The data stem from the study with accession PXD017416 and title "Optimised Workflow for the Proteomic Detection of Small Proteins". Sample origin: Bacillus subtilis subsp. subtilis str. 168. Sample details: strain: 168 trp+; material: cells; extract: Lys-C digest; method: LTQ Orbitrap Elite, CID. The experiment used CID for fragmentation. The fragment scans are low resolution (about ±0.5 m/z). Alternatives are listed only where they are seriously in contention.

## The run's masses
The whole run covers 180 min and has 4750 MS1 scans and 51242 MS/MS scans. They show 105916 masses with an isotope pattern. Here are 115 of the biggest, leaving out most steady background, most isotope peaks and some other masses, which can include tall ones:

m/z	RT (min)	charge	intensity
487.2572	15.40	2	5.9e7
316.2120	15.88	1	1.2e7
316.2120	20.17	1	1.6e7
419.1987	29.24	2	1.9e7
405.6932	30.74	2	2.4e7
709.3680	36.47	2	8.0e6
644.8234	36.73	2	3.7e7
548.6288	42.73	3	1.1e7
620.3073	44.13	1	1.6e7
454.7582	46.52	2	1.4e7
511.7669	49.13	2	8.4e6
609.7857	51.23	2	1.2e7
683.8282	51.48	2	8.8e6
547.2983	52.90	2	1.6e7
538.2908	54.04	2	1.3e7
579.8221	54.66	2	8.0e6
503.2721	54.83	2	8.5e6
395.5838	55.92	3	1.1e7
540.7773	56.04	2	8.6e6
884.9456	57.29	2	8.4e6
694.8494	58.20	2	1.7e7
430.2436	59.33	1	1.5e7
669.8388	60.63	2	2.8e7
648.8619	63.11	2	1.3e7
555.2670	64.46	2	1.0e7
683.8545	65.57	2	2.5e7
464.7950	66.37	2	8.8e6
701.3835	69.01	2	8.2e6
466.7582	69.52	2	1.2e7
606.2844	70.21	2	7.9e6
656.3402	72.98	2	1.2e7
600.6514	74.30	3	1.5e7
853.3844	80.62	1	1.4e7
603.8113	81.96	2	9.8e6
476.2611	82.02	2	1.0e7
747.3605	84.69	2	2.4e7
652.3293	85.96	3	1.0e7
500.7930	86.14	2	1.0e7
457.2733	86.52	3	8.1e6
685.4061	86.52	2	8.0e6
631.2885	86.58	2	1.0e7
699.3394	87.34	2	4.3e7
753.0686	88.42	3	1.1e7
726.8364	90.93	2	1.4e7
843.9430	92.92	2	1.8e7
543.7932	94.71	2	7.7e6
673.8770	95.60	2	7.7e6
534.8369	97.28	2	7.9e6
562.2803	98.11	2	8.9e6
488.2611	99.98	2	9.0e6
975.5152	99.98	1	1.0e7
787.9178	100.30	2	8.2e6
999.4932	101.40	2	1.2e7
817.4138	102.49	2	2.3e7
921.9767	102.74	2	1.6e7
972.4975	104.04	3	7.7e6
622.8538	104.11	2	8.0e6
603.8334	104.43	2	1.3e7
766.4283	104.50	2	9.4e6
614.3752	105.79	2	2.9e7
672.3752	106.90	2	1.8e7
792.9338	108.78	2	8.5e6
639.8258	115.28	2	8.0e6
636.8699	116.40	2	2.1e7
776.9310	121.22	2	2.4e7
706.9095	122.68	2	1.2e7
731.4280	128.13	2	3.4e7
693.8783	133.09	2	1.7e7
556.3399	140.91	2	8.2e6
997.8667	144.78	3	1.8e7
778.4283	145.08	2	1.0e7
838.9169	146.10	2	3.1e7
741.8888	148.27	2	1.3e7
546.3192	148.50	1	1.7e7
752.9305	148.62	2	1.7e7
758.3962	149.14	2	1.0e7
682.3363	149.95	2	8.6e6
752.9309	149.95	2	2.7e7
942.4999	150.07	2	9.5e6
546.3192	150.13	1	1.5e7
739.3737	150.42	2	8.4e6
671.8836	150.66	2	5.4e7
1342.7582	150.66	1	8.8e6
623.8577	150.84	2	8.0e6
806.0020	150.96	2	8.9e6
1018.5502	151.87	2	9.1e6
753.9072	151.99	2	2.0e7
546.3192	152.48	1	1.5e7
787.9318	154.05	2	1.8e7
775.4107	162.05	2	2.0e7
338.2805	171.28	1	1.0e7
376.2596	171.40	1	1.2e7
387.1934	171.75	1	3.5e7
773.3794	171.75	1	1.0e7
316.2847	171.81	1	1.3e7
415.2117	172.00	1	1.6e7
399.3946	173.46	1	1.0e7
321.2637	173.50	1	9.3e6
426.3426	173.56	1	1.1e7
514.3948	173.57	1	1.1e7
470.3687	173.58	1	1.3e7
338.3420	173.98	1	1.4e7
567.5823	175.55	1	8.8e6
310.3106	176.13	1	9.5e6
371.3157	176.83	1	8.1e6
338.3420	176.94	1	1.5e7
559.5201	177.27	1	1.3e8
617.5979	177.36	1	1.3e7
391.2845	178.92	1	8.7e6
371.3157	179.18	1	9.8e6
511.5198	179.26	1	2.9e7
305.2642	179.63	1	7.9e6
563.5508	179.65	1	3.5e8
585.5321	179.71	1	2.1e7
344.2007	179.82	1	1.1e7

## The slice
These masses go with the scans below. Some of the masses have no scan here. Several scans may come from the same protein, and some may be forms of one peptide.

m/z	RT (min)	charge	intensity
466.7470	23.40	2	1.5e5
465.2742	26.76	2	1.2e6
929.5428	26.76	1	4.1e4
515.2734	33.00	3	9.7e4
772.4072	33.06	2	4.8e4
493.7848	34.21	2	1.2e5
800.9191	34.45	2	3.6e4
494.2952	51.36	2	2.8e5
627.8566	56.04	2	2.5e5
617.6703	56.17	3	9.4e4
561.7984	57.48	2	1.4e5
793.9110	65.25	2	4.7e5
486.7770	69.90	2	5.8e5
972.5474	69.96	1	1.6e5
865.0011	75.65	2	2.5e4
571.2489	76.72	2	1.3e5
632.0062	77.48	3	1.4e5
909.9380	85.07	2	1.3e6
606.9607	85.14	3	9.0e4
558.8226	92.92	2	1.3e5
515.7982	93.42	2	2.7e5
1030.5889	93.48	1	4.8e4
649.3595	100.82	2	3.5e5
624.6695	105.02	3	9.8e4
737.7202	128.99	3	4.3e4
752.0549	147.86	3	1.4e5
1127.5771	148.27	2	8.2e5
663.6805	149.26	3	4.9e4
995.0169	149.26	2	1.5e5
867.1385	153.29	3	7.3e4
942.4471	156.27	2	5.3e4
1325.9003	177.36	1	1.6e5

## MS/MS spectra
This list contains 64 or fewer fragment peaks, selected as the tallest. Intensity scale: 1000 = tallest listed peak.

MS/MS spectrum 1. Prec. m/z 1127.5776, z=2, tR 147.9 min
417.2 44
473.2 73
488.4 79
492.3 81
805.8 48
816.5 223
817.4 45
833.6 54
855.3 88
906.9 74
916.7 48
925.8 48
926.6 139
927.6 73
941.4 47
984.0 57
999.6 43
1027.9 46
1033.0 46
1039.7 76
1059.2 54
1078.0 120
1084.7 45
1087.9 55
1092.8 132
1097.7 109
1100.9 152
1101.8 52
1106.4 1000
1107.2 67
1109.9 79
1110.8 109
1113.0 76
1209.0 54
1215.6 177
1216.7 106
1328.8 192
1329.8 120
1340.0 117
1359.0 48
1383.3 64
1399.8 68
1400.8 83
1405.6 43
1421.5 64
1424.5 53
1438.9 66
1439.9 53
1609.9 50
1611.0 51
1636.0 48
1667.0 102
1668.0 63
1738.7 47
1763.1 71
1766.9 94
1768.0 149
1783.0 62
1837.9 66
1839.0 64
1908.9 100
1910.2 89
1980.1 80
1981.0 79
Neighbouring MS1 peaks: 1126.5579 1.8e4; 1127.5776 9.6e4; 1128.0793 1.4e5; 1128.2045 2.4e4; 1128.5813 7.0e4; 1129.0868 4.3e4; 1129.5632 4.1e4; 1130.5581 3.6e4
Fragment matches: 816.5: y8; 1328.8: y13; 1215.6: y12; 1100.9: y11; 926.6: b9; 1078.0: y21++; 1329.8: y13 isotope; 1340.0: b13; 1216.7: y12 isotope; 1667.0: y17; 1908.9: b19; 1766.9: b17; 855.3: b8; 1980.1: b20; 1981.0: b20 isotope; 488.4: y5; 1039.7: b10; 473.2: b4; 927.6: b9 isotope; 1399.8: y14; 1438.9: b14; 1837.9: b18; 1839.0: b18 isotope; 1668.0: y17 isotope; 1439.9: b14 isotope; 1101.8: y11 isotope; 1611.0: y16 isotope; 1609.9: y16; 1636.0: b16-H2O; 805.8: y16++; 941.4: y19++; 817.4: y8 isotope; 417.2: y4
Candidate peptides:
#1 [Carbamyl]-GC[Carbamidomethyl]IVDGPLALDNAVSQIAAAQK, 0.85
#2 another sequence or form, 0.15

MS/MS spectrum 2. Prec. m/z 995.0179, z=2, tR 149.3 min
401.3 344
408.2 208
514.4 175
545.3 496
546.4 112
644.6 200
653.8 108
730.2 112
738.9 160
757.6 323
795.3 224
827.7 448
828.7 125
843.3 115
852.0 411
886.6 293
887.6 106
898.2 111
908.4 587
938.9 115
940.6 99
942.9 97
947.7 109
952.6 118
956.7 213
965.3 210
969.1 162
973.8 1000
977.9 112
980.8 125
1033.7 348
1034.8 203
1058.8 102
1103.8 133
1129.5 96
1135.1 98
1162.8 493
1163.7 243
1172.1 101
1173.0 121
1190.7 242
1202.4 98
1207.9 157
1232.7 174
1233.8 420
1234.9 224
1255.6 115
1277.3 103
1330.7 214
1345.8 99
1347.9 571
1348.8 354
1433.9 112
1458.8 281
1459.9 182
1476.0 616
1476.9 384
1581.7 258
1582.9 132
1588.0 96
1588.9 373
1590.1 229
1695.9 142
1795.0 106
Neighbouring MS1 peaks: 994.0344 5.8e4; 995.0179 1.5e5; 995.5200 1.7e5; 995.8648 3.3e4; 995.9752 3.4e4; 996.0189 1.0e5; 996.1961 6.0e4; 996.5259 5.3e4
Fragment matches: 1476.0: y12; 908.4: y15++; 1347.9: y11; 545.3: y4; 1162.8: y9; 827.7: b7; 1233.8: y10; 1476.9: y12 isotope; 1588.9: y13; 1348.8: y11 isotope; 1033.7: y8; 401.3: b3; 757.6: y6; 886.6: y7; 1458.8: y12-NH3; 1163.7: y9 isotope; 1590.1: y13 isotope; 795.3: y13++; 1234.9: y10 isotope; 956.7: b8; 408.2: y3; 1034.8: y8 isotope; 644.6: y5; 1459.9: y12-NH3 isotope; 514.4: b4; 1232.7: b10; 1695.9: b14; 1103.8: b9; 828.7: b7 isotope; 546.4: y4 isotope; 887.6: y7 isotope; 1345.8: b11
Candidate peptides:
#1 [Carbamyl]-MILIQNAEFELVHNFK, 0.90

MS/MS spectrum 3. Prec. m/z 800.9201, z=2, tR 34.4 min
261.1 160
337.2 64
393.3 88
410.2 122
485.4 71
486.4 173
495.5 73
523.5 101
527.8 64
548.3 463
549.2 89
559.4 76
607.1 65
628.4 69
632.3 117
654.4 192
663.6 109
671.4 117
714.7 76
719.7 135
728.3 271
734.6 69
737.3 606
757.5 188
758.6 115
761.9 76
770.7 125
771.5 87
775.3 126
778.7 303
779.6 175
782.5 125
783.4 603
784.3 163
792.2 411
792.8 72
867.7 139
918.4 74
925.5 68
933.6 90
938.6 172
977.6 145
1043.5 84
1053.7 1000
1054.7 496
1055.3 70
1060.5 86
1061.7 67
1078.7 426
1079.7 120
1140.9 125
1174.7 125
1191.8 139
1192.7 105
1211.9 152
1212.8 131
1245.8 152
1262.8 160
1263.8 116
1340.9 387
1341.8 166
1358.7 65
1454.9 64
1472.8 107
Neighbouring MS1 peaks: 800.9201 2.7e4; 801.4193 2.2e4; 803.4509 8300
Fragment matches: 1053.7: b10; 737.3: y14++; 1054.7: b10 isotope; 548.3: y5; 1078.7: y10; 792.2: prec-H2O++; 1340.9: b13; 938.6: b9; 1341.8: b13 isotope; 261.1: y2; 1262.8: y12; 1211.9: b12; 977.6: y9; 867.7: b8; 1191.8: y11; 1212.8: b12 isotope; 1140.9: b11; 1174.7: y11-NH3; 410.2: b4; 1079.7: y10 isotope; 632.3: y12++; 1263.8: y12 isotope; 663.6: y6; 1472.8: y14; 1192.7: y11 isotope; 523.5: b5; 549.2: y5 isotope; 495.5: a5; 792.8: prec-NH3++; 734.6: y7; 1358.7: y13-NH3
Candidate peptides:
#1 [Carbamidomethyl]-APIALTSRADSAENK, 0.85
#2 another sequence or form, 0.15

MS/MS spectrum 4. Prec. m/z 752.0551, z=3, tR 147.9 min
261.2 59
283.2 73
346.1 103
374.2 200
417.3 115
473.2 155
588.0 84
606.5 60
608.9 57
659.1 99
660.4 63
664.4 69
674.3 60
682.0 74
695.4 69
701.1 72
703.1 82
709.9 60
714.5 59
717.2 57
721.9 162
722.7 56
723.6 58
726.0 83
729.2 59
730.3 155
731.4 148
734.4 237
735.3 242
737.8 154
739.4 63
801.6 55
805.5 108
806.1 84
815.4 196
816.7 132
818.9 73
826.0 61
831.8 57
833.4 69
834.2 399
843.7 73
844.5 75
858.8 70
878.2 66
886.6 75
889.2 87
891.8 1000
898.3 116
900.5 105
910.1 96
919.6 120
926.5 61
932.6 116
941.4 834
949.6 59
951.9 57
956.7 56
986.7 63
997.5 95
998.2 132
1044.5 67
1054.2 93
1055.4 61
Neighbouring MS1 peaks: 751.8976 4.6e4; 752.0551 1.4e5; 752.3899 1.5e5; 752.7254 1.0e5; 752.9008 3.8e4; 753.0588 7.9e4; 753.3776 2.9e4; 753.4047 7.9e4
Same neutral mass as scan 1, at another charge and at about the same time. Recurring here: scan 1's b4, b9, y4, y16++ and y19++.
Fragment matches: 891.8: y18++; 941.4: y19++; 834.2: y17++; 374.2: b3; 473.2: b4; 919.6: b18++; 417.3: y4; 805.5: y16++; 346.1: y3 or a3; 997.5: y20++; 986.7: y10; 926.5: b9; 261.2: b2
Candidate peptides:
#1 [Carbamyl]-GC[Carbamidomethyl]IVDGPLALDNAVSQIAAAQK, 0.90

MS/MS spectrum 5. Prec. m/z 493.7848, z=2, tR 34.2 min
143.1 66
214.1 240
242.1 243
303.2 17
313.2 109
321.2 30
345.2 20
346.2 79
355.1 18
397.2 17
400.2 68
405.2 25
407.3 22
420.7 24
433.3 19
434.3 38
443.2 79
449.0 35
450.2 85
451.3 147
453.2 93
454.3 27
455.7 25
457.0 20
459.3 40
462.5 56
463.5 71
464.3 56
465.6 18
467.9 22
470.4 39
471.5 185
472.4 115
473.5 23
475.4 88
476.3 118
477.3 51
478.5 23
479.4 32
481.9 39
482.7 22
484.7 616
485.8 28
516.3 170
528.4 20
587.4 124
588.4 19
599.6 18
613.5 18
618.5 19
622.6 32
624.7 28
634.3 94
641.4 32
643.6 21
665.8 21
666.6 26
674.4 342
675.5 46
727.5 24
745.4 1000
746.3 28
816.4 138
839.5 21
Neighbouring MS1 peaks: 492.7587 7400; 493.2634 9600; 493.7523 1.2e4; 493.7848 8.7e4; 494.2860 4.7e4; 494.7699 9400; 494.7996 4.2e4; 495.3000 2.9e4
Fragment matches: 745.4: y9; 484.7: prec-H2O++; 674.4: y8; 242.1: b2; 214.1: a2; 516.3: y6; 816.4: y10; 587.4: y7; 313.2: b3; 453.2: b5-H2O; 346.2: y4; 400.2: b4; 143.1: a1; 675.5: y8 isotope; 459.3: y5; 641.4: b7; 746.3: y9 isotope; 454.3: b5-H2O isotope; 727.5: y9-H2O; 588.4: y7 isotope
Candidate peptides:
#1 [Carbamidomethyl]-LAASAGIGAAK, 0.80
#2 another sequence or form, 0.20

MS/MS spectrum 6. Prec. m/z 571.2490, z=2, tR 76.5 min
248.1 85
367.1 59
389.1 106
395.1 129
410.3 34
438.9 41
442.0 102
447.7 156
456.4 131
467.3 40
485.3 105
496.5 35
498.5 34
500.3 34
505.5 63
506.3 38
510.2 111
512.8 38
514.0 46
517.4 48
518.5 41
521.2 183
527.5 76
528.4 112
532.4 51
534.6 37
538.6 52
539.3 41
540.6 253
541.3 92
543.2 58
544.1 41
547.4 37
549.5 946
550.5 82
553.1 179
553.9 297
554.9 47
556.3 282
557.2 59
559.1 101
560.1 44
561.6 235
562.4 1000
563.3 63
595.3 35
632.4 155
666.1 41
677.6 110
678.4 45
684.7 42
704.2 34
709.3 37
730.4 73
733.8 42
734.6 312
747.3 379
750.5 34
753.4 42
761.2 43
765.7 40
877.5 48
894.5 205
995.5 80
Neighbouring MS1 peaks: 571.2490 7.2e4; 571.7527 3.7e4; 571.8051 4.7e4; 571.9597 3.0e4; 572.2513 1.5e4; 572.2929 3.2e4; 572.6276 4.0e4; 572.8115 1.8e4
Fragment matches: 562.4: prec-H2O++; 747.3: y6; 894.5: y7; 521.2: y8++; 447.7: y7++; 632.4: y5; 395.1: b3; 510.2: b4; 389.1: y3; 248.1: b2; 995.5: b8; 730.4: y6-NH3; 367.1: a3; 753.4: b6; 500.3: y4-NH3
Candidate peptides:
#1 [Carbamyl]-GFFDDQNQK, 0.85
#2 another sequence or form, 0.15

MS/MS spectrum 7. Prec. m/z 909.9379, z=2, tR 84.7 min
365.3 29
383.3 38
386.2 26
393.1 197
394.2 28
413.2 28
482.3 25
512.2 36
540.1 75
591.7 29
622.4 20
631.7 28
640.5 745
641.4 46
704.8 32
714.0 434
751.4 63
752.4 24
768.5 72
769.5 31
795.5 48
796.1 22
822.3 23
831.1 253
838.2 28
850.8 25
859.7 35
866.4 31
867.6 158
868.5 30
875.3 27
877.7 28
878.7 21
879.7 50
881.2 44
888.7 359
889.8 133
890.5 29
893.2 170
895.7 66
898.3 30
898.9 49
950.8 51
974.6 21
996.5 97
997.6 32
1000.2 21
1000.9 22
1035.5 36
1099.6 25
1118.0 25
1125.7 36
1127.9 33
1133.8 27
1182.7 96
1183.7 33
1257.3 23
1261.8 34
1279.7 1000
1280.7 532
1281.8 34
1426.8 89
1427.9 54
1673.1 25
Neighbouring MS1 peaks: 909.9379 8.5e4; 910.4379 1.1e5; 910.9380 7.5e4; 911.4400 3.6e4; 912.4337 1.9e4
Fragment matches: 1279.7: y12; 640.5: y6; 1280.7: y12 isotope; 714.0: y13++; 831.1: y15++; 393.1: b3; 867.6: y8; 996.5: y9; 1182.7: y11; 1426.8: y13; 540.1: b4; 768.5: y7; 751.4: y7-NH3; 1427.9: y13 isotope; 641.4: y6 isotope; 383.3: y3; 512.2: a4; 1125.7: y10; 1183.7: y11 isotope; 997.6: y9 isotope; 769.5: y7 isotope; 868.5: y8 isotope; 394.2: b3 isotope; 482.3: y4; 752.4: y7-NH3 isotope; 622.4: y6-H2O
Candidate peptides:
#1 [Carbamyl]-DAYFPGEEVQGTVHVK, 0.90

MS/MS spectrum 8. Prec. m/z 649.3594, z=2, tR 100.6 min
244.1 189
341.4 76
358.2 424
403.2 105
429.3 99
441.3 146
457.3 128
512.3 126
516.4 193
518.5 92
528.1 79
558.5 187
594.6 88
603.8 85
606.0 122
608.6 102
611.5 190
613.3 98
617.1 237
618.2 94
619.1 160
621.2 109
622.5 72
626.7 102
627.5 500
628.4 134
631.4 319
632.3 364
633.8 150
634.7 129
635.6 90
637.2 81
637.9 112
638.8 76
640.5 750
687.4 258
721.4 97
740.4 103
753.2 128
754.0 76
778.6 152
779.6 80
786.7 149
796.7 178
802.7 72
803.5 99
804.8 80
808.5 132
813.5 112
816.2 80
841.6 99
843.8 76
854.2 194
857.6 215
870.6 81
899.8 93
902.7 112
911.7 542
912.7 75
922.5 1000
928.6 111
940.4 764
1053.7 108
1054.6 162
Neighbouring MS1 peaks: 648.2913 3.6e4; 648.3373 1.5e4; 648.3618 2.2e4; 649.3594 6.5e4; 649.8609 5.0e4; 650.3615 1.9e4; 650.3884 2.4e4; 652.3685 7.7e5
Fragment matches: 922.5: b10-H2O; 940.4: b10; 640.5: prec-H2O++; 358.2: y3; 687.4: y6; 857.6: y8; 611.5: b7; 244.1: y2; 558.5: y5; 1054.6: b11; 786.7: y7; 441.3: b5; 457.3: y4; 512.3: b6; 928.6: y9; 740.4: b8; 429.3: y8++; 841.6: b9; 341.4: y3-NH3
Candidate peptides:
#1 [Carbamyl]-AAALAAVETVNPK, 0.85
#2 another sequence or form, 0.15

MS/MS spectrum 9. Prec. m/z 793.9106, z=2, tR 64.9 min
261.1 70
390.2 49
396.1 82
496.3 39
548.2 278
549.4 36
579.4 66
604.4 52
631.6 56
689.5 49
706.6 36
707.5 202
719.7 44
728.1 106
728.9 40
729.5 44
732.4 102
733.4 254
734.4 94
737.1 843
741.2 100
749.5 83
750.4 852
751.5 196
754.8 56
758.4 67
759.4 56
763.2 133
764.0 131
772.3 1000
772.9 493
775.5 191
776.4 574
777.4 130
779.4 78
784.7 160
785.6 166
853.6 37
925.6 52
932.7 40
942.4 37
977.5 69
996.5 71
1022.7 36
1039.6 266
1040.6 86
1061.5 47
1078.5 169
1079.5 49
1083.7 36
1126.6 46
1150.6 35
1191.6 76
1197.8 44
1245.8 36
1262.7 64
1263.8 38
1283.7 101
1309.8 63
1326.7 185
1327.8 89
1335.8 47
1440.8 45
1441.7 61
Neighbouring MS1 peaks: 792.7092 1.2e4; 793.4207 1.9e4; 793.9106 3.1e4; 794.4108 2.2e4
Compared with scan 3, the neutral mass is about 14.02 Da lighter. The peaks in common include scan 3's y2, y5, y7, y9, y10, y11, y12 and y14++. Shifted by that mass: that scan's b4 to 396.1, b8 to 853.6, b10 to 1039.6, b11 to 1126.6, b13 to 1326.7.
Fragment matches: 737.1: y14++; 548.2: y5; 1039.6: b10; 1326.7: b13; 1078.5: y10; 784.7: prec-H2O++; 728.1: y14-H2O++; 734.4: y7; 1327.8: b13 isotope; 1040.6: b10 isotope; 396.1: b4; 1191.6: y11; 261.1: y2; 977.5: y9; 1262.7: y12; 1309.8: b13-NH3; 390.2: y3; 1079.5: y10 isotope; 1061.5: y10-NH3; 1126.6: b11; 1440.8: b14; 1263.8: y12 isotope; 853.6: b8; 549.4: y5 isotope; 1022.7: b10-NH3
Candidate peptides:
#1 [Carbamyl]-APIALTSRADSAENK, 0.85
#2 another sequence or form, 0.15

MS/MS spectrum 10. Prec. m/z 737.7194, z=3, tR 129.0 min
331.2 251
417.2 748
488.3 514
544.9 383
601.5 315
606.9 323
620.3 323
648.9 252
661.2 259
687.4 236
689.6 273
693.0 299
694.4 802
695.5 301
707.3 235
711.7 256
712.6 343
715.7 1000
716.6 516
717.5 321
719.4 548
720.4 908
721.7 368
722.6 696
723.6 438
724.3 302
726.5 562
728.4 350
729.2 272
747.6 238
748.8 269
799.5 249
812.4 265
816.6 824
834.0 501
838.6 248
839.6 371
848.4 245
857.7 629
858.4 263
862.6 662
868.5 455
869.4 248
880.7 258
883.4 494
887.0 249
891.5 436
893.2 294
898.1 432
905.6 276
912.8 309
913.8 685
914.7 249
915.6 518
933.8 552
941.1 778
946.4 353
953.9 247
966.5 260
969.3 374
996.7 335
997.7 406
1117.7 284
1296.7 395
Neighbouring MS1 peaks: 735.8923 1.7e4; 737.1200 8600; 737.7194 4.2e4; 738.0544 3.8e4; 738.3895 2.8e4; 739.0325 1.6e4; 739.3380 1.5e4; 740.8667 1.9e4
Relative to scan 1, the neutral mass is about 43.00 Da lighter. Shared peaks include that scan's y4, y5, y8 and y19++. Moved by the same mass: scan 1's b8 to 812.4, b9 to 883.4, b10 to 996.7, b13 to 1296.7.
Fragment matches: 816.6: y8; 941.1: y19++; 417.2: y4; 862.6: b17++; 933.8: b19++; 915.6: y9; 488.3: y5; 834.0: y17++; 883.4: b9; 891.5: y18++; 898.1: b18++; 997.7: y20++; 1296.7: b13; 969.3: b20++; 996.7: b10; 601.5: y6; 689.6: b14-H2O++; 812.4: b8; 648.9: b13++; 331.2: b3; 799.5: y8-NH3
Candidate peptides:
#1 GC[Carbamidomethyl]IVDGPLALDNAVSQIAAAQK, 0.99

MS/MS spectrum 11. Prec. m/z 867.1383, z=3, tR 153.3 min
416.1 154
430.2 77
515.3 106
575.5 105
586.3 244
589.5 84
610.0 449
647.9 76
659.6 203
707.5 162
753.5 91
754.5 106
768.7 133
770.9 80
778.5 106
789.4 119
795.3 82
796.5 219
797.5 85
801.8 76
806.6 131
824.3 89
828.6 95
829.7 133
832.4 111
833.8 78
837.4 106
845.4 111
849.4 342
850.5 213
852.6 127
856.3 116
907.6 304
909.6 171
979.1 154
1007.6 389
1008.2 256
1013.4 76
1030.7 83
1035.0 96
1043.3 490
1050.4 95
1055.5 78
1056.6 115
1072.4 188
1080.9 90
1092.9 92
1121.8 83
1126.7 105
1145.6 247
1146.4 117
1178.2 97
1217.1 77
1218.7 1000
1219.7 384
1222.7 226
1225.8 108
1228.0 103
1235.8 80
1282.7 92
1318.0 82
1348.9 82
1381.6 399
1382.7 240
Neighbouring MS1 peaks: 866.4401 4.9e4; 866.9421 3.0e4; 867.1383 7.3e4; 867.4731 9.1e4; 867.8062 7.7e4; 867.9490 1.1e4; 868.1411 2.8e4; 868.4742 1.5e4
Fragment matches: 1218.7: y11; 1043.3: y20++; 610.0: y11++; 1007.6: y19++; 1219.7: y11 isotope; 907.6: y8; 586.3: b6; 659.6: y12++; 707.5: y6; 979.1: y18++; 416.1: b4; 1056.6: b11; 778.5: y7; 515.3: b5; 1282.7: b13; 1092.9: y21++; 1121.8: y10
Candidate peptides:
#1 [Carbamyl]-ISGDVAGNADILLVPTIEAGNILYK, 0.90

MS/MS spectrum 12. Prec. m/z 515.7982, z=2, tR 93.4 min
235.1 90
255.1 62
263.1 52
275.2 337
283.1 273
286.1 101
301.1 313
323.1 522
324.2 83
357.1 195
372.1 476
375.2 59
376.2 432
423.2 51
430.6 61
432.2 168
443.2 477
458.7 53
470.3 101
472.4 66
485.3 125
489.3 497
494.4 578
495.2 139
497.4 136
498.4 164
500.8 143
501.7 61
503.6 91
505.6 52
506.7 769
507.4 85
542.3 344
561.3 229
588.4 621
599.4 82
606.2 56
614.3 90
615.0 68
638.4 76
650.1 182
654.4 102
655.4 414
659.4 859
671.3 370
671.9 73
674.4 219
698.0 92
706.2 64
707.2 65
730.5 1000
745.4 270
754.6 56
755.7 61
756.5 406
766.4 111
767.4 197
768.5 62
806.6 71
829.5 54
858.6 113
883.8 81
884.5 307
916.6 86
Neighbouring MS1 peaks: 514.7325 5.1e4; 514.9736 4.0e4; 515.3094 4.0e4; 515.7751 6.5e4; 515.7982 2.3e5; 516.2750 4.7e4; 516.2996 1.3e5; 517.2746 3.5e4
Fragment matches: 730.5: y8; 659.4: y7; 506.7: prec-H2O++; 588.4: y6; 489.3: y5; 443.2: b5; 372.1: b4; 376.2: y4; 655.4: b7; 756.5: b8; 542.3: b6; 275.2: y3; 301.1: b3; 884.5: b10; 283.1: b3-H2O; 916.6: y10; 638.4: b7-NH3; 472.4: y5-NH3; 829.5: y9; 458.7: y10++
Candidate peptides:
#1 [Carbamyl]-ASVAAVITGAK, 0.90

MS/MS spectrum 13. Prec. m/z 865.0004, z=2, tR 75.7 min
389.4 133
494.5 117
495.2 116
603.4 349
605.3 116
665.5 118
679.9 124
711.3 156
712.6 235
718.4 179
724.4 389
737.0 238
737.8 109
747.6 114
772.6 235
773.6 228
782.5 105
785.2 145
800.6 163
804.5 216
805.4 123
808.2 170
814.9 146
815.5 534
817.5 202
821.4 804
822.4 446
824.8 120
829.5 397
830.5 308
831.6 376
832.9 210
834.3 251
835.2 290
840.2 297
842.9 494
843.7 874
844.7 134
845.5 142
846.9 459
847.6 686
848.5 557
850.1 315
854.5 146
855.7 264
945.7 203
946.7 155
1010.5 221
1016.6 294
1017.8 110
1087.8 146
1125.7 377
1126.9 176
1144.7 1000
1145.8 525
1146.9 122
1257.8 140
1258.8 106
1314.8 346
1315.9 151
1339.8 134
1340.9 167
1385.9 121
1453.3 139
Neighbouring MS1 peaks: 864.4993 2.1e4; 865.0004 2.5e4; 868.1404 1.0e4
Fragment matches: 1144.7: y11; 1145.8: y11 isotope; 1125.7: b13; 603.4: y5; 1314.8: y13; 1016.6: y9; 855.7: prec-H2O++; 737.0: y15++; 712.6: b9; 772.6: y16++; 945.7: y8; 817.5: y7; 718.4: y6; 1126.9: b13 isotope; 808.2: y17++; 946.7: y8 isotope; 1315.9: y13 isotope; 1087.8: y10; 1257.8: y12; 1339.8: b15; 389.4: y3; 1385.9: y14; 1017.8: y9 isotope; 1258.8: y12 isotope
Candidate peptides:
#1 LAASAGIGAAKVDTILEK picked at isotope +1, 0.99

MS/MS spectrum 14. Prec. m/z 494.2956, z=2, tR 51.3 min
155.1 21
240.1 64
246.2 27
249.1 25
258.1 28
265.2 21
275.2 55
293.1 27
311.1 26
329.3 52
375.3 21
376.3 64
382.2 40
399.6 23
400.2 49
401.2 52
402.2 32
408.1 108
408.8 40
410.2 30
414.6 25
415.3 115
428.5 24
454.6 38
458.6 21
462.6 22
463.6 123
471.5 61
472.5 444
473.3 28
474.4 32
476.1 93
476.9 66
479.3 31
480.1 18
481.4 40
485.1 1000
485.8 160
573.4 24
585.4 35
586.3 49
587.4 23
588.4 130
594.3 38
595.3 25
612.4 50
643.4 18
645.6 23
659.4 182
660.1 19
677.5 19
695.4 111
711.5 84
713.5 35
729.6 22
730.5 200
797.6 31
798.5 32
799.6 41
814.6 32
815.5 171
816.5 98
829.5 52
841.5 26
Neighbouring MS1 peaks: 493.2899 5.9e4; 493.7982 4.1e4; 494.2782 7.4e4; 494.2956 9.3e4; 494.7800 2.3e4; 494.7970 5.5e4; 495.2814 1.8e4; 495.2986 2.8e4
Compared with scan 12, the neutral mass is about 43.01 Da lighter. Recurring here: that scan's y3, y4, y6, y7, y8 and y9. Shifted by that mass: that scan's b4 to 329.3, b5 to 400.2, b7 to 612.4, b10 to 841.5.
Fragment matches: 485.1: prec-H2O++; 730.5: y8; 659.4: y7; 588.4: y6; 415.3: y9++; 695.4: b8-H2O; 376.3: y4; 240.1: b3-H2O; 275.2: y3; 329.3: b4; 829.5: y9; 612.4: b7; 400.2: b5; 382.2: b5-H2O; 594.3: b7-H2O; 841.5: b10
Candidate peptides:
#1 ASVAAVITGAK, 0.99

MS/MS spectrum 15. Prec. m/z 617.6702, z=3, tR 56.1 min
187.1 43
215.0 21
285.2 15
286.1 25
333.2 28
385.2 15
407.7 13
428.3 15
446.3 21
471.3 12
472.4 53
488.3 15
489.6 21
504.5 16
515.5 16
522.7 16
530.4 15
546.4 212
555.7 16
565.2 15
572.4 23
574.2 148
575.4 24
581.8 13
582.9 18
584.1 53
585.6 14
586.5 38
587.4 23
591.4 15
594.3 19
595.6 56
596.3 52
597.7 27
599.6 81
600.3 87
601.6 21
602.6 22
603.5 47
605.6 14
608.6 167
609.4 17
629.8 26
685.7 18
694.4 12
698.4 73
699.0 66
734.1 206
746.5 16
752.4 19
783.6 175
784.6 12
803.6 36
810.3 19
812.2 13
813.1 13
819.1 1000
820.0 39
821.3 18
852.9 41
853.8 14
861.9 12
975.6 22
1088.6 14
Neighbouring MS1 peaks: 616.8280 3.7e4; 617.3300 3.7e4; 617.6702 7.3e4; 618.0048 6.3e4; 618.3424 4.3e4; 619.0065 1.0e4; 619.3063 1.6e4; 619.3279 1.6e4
Fragment matches: 819.1: y15++; 546.4: y15+++; 734.1: y13++; 783.6: y14++; 698.4: y12++; 472.4: y8++; 187.1: a2; 852.9: b16++; 586.5: y5; 803.6: b15++; 629.8: y11++; 286.1: b3; 215.0: b2
Candidate peptides:
#1 TIAVAHAEDEEVIRAVK, 0.99

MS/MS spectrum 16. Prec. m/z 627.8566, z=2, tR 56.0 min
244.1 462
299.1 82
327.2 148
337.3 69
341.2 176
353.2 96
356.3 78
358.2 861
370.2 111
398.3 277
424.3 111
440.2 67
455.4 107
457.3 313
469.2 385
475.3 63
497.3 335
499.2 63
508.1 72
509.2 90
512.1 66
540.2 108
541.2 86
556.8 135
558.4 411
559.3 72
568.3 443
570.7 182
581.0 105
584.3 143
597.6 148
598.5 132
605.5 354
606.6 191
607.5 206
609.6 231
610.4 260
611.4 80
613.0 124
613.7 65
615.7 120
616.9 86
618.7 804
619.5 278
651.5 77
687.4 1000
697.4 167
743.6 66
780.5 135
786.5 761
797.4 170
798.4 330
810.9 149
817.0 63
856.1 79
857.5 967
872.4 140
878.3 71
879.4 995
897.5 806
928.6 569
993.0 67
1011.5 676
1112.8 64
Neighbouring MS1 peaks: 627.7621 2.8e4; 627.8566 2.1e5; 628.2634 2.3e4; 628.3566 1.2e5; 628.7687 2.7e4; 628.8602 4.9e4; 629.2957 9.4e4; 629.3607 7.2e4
Against scan 8, this peptide measures about 43.01 Da lighter. The peaks in common include that scan's y2, y3, y4, y5, y6, y7, y8 and y9. Moved by the same mass: that scan's b5 to 398.3, b6 to 469.2, b7 to 568.3, b8 to 697.4, b9 to 798.4.
Fragment matches: 687.4: y6; 857.5: y8; 358.2: y3; 897.5: b10; 618.7: prec-H2O++; 786.5: y7; 1011.5: b11; 928.6: y9; 244.1: y2; 568.3: b7; 558.4: y5; 469.2: b6; 798.4: b9; 457.3: y4; 398.3: b5; 341.2: y3-NH3; 697.4: b8; 327.2: b4; 780.5: b9-H2O; 556.8: y11++; 370.2: a5; 559.3: y5 isotope; 440.2: y4-NH3; 1112.8: y11
Candidate peptides:
#1 AAALAAVETVNPK, 0.99

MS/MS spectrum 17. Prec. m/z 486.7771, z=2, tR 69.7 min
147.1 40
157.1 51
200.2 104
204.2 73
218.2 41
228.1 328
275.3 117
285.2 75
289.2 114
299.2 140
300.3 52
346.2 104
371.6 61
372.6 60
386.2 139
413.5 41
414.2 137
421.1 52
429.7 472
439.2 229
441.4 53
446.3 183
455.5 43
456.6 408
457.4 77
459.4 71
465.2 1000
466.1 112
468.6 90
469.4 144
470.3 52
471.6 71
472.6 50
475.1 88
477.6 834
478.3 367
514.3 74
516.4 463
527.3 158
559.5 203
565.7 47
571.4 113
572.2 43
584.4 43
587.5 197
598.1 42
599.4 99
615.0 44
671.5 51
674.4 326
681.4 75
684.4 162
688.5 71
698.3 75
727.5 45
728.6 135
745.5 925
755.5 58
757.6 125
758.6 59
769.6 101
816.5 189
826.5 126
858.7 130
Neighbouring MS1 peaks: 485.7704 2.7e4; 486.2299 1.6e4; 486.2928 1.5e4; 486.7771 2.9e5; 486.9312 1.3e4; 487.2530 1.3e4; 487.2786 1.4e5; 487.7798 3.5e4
Fragment matches: 745.5: y9; 477.6: prec-H2O++; 516.4: y6; 228.1: b2; 674.4: y8; 439.2: b5-H2O; 587.5: y7; 816.5: y10; 684.4: b8; 299.2: b3; 386.2: b4; 826.5: b10; 289.2: y3; 346.2: y4; 200.2: a2 or y2-H2O; 599.4: a7; 514.3: b6; 459.4: y5; 755.5: b9; 157.1: b1; 218.2: y2; 147.1: y1
Candidate peptides:
#1 [Carbamyl]-LAASAGIGAAK, 0.90

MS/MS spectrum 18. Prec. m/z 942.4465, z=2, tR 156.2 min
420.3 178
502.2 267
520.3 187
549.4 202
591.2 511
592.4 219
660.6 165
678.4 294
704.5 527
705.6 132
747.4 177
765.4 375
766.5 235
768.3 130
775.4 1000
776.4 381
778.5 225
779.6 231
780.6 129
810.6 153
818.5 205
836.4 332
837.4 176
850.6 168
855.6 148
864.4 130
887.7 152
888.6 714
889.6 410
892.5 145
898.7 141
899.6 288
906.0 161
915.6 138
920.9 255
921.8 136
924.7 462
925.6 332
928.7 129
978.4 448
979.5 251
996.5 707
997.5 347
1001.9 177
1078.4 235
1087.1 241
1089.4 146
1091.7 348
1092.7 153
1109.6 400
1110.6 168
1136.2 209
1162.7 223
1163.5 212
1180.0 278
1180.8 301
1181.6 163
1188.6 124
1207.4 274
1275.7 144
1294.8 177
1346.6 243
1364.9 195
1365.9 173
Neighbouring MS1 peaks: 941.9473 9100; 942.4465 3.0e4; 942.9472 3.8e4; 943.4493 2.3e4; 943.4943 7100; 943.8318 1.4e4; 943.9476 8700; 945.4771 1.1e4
Fragment matches: 775.4: b7; 888.6: b8; 996.5: y8; 704.5: b6; 591.2: y10++; 889.6: b8 isotope; 1109.6: y9; 776.4: b7 isotope; 765.4: y6; 997.5: y8 isotope; 836.4: y7; 678.4: y5; 766.5: y6 isotope; 818.5: y7-H2O; 549.4: y4; 520.3: b4; 420.3: y3; 747.4: y6-H2O; 837.4: y7 isotope; 1110.6: y9 isotope; 1275.7: y11-H2O; 705.6: b6 isotope; 1188.6: b11-H2O
Candidate peptides:
#1 [Carbamyl]-LYSIALAIC[Carbamidomethyl]ASEEYTH, 0.90

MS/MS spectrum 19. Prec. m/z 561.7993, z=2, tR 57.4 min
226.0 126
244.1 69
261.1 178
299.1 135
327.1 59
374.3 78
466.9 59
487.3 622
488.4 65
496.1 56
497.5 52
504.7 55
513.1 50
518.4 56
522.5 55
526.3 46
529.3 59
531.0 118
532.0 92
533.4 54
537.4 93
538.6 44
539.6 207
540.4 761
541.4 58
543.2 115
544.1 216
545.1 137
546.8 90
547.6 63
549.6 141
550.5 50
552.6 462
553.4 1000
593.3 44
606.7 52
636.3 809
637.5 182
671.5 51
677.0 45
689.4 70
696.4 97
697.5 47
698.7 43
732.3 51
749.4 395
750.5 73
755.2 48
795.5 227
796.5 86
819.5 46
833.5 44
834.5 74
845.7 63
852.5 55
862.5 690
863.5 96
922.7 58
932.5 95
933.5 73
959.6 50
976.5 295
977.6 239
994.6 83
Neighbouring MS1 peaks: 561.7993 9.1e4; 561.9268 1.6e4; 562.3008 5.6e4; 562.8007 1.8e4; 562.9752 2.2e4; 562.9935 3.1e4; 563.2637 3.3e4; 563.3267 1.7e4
Fragment matches: 636.3: b5; 862.5: b7; 487.3: y4; 552.6: prec-H2O++; 749.4: b6; 976.5: b8; 637.5: b5 isotope; 261.1: y2; 863.5: b7 isotope; 374.3: y3; 750.5: b6 isotope; 689.4: y6; 488.4: y4 isotope; 852.5: y7; 732.3: b6-NH3
Candidate peptides:
#1 [Carbamyl]-ARYSDILNK, 0.75
#2 another sequence or form, 0.25

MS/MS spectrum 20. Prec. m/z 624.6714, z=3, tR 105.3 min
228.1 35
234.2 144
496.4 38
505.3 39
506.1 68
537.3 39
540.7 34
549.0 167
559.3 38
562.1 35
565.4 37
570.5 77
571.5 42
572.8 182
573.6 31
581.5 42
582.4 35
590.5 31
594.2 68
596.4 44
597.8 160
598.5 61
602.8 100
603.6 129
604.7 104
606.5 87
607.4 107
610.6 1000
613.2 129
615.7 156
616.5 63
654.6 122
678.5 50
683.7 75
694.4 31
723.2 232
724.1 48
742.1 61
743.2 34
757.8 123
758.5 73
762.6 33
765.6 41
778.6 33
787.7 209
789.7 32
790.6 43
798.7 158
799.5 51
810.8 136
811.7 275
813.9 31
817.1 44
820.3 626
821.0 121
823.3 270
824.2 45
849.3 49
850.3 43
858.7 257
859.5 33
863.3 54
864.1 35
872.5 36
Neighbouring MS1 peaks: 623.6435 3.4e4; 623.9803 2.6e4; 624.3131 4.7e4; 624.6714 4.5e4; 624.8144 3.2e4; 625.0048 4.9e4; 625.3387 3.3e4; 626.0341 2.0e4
Fragment matches: 820.3: b15++; 823.3: y15++; 858.7: y16++; 723.2: y13++; 787.7: y14++; 572.8: y16+++; 549.0: y15+++; 597.8: y11++; 234.2: y2; 654.6: y12++; 678.5: b6; 228.1: b2; 762.6: b14++
Candidate peptides:
#1 [Carbamyl]-LAAEHLSARFLLTGDSK, 0.85
#2 another sequence or form, 0.15

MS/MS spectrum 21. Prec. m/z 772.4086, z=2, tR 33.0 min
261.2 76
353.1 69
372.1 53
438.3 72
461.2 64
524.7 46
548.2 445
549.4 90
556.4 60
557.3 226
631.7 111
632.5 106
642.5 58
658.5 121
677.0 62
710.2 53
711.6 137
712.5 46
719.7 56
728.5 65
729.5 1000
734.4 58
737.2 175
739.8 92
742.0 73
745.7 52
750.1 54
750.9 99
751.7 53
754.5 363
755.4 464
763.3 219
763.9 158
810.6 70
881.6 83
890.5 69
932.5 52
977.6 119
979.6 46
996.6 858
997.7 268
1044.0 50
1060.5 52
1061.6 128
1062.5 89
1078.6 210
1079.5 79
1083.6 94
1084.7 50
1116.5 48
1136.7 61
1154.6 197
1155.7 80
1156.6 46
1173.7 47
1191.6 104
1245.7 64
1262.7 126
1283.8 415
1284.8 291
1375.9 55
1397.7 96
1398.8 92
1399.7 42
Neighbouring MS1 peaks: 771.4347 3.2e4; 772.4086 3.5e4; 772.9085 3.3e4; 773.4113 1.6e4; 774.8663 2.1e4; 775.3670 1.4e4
Relative to scan 3, the neutral mass is about 57.02 Da lighter. Recurring here: scan 3's y2, y5, y7, y9, y10, y11, y12 and y14++. Shifted by that mass: scan 3's b4 to 353.1, b8 to 810.6, b9 to 881.6, b10 to 996.6, b11 to 1083.6.
Fragment matches: 996.6: b10; 548.2: y5; 1283.8: b13; 1284.8: b13 isotope; 997.7: b10 isotope; 763.3: prec-H2O++; 1078.6: y10; 1154.6: b12; 737.2: y14++; 1061.6: y10-NH3; 1262.7: y12; 977.6: y9; 631.7: y12++; 1191.6: y11; 1397.7: b14; 1083.6: b11; 1398.8: b14 isotope; 1062.5: y10-NH3 isotope; 881.6: b9; 1155.7: b12 isotope; 1079.5: y10 isotope; 261.2: y2; 438.3: a5; 810.6: b8; 890.5: y8; 353.1: b4; 1245.7: y12-NH3; 461.2: y4; 1136.7: b12-H2O; 734.4: y7; 1375.9: y13; 372.1: y3-H2O; 1060.5: y10-H2O; 1084.7: b11 isotope; 1173.7: y11-H2O; 979.6: b10-NH3
Candidate peptides:
#1 APIALTSRADSAENK, 0.99

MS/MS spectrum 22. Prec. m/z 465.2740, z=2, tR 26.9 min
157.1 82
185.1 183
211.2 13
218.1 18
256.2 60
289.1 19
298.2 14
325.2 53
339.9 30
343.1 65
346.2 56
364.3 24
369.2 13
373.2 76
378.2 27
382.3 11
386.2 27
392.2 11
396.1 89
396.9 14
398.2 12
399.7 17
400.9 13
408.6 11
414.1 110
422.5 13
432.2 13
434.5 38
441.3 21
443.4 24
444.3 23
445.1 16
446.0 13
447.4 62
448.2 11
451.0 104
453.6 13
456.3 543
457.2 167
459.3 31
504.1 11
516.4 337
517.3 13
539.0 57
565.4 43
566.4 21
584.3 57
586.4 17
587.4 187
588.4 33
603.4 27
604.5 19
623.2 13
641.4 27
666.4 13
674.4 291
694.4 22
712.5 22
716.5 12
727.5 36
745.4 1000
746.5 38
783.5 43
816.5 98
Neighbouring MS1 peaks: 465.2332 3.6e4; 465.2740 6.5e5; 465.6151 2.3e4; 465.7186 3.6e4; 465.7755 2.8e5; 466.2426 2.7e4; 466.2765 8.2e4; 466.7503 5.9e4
Compared with scan 17, this peptide measures about 43.01 Da lighter. The peaks in common include scan 17's y4, y5, y6, y7, y8, y9 and y10. Shifted by that mass: that scan's b2 to 185.1, b3 to 256.2, b4 to 343.1, b8 to 641.4, b9 to 712.5.
Fragment matches: 745.4: y9; 456.3: prec-H2O++; 516.4: y6; 674.4: y8; 587.4: y7; 185.1: b2; 414.1: b5; 816.5: y10; 396.1: b5-H2O; 157.1: a2; 373.2: y9++; 343.1: b4; 256.2: b3; 584.3: b7; 346.2: y4; 325.2: b4-H2O; 783.5: b10; 746.5: y9 isotope; 588.4: y7 isotope; 459.3: y5; 386.2: a5; 641.4: b8; 712.5: b9; 694.4: b9-H2O; 441.3: y5-H2O; 517.3: y6 isotope
Candidate peptides:
#1 LAASAGIGAAK, 0.99

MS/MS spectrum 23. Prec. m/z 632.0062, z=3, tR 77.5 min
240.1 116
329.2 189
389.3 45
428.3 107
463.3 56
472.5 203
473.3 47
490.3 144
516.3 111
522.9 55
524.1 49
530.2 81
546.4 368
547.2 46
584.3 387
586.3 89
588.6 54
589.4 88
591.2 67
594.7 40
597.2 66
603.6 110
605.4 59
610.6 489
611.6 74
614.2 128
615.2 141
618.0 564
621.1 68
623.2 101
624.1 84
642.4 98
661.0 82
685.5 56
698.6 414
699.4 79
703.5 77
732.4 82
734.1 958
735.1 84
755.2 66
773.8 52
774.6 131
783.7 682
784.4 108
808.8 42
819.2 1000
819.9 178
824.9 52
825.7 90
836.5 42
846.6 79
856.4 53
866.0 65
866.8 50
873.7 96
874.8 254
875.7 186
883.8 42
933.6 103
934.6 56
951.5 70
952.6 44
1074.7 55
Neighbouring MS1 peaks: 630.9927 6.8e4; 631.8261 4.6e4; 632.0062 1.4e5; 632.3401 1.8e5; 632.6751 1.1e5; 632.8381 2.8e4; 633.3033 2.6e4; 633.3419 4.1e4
Compared with scan 15, the neutral mass is about 43.01 Da heavier. Recurring here: that scan's y5, y8++, y12++, y13++, y14++, y15++ and y15+++. Shifted by that mass, divided by the ion's charge: that scan's b3 to 329.2, b15++ to 824.9, b16++ to 874.8.
Fragment matches: 819.2: y15++; 734.1: y13++; 783.7: y14++; 698.6: y12++; 584.3: y16+++; 546.4: y15+++; 874.8: b16++; 472.5: y8++; 329.2: b3; 774.6: y14-H2O++; 240.1: b2-H2O; 428.3: b4; 586.3: y5; 530.2: y9++; 951.5: b9; 605.4: b11++; 685.5: y6; 824.9: b15++; 952.6: b9 isotope; 836.5: b8
Candidate peptides:
#1 [Carbamyl]-TIAVAHAEDEEVIRAVK, 0.80
#2 another sequence or form, 0.20

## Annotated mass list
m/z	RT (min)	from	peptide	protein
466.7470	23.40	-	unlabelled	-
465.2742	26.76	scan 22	LAASAGIGAAK	spo0M
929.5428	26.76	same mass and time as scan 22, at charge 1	LAASAGIGAAK	spo0M
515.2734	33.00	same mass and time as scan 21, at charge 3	APIALTSRADSAENK	yqiS
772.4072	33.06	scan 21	APIALTSRADSAENK	yqiS
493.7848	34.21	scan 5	[Carbamidomethyl]-LAASAGIGAAK (uncertain)	spo0M, if the peptide is right
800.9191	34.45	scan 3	[Carbamidomethyl]-APIALTSRADSAENK	yqiS
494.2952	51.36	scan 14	ASVAAVITGAK	yqiS
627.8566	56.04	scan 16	AAALAAVETVNPK	yqiS
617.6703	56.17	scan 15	TIAVAHAEDEEVIRAVK	yqiS
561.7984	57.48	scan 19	[Carbamyl]-ARYSDILNK (uncertain)	yutD, if the peptide is right
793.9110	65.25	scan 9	[Carbamyl]-APIALTSRADSAENK	yqiS
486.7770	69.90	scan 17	[Carbamyl]-LAASAGIGAAK	spo0M
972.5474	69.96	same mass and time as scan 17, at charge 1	[Carbamyl]-LAASAGIGAAK	spo0M
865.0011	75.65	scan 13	LAASAGIGAAKVDTILEK picked at isotope +1	spo0M
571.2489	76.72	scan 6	[Carbamyl]-GFFDDQNQK	yutD
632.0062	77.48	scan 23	[Carbamyl]-TIAVAHAEDEEVIRAVK (uncertain)	yqiS, if the peptide is right
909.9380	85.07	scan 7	[Carbamyl]-DAYFPGEEVQGTVHVK	spo0M
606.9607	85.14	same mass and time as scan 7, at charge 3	[Carbamyl]-DAYFPGEEVQGTVHVK	spo0M
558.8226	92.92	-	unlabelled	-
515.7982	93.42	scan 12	[Carbamyl]-ASVAAVITGAK	yqiS
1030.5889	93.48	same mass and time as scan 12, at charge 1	[Carbamyl]-ASVAAVITGAK	yqiS
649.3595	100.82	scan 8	[Carbamyl]-AAALAAVETVNPK	yqiS
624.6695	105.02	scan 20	[Carbamyl]-LAAEHLSARFLLTGDSK	yqiS
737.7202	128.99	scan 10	GC[Carbamidomethyl]IVDGPLALDNAVSQIAAAQK	yqiS
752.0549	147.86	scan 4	[Carbamyl]-GC[Carbamidomethyl]IVDGPLALDNAVSQIAAAQK	yqiS
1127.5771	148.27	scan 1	[Carbamyl]-GC[Carbamidomethyl]IVDGPLALDNAVSQIAAAQK	yqiS
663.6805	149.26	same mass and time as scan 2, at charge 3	[Carbamyl]-MILIQNAEFELVHNFK	yutD
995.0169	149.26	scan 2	[Carbamyl]-MILIQNAEFELVHNFK	yutD
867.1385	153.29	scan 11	[Carbamyl]-ISGDVAGNADILLVPTIEAGNILYK	yqiS
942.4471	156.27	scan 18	[Carbamyl]-LYSIALAIC[Carbamidomethyl]ASEEYTH	yqiS
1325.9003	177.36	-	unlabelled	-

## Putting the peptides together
- Scans 1, 3, 4, 8, 9, 10, 11, 12, 14, 15, 16, 18, 20 and 21: 8 peptides of Probable phosphate butyryltransferase (yqiS, P54530). These scans cover residues 17-50, 170-182, 203-224, 226-250 and 258-299 of its 299 residues. Scan 23 may belong here too.
- Scans 2 and 6: 2 peptides of Putative antitoxin YutD (yutD, O32127). These scans cover residues 1-16 and 51-59 of its 91 residues. Scan 19 may belong here too.
- Scans 7, 13, 17 and 22: 3 peptides of Sporulation-control protein spo0M (spo0M, P71088). These scans cover residues 7-40 of its 258 residues. Scan 5 may belong here too.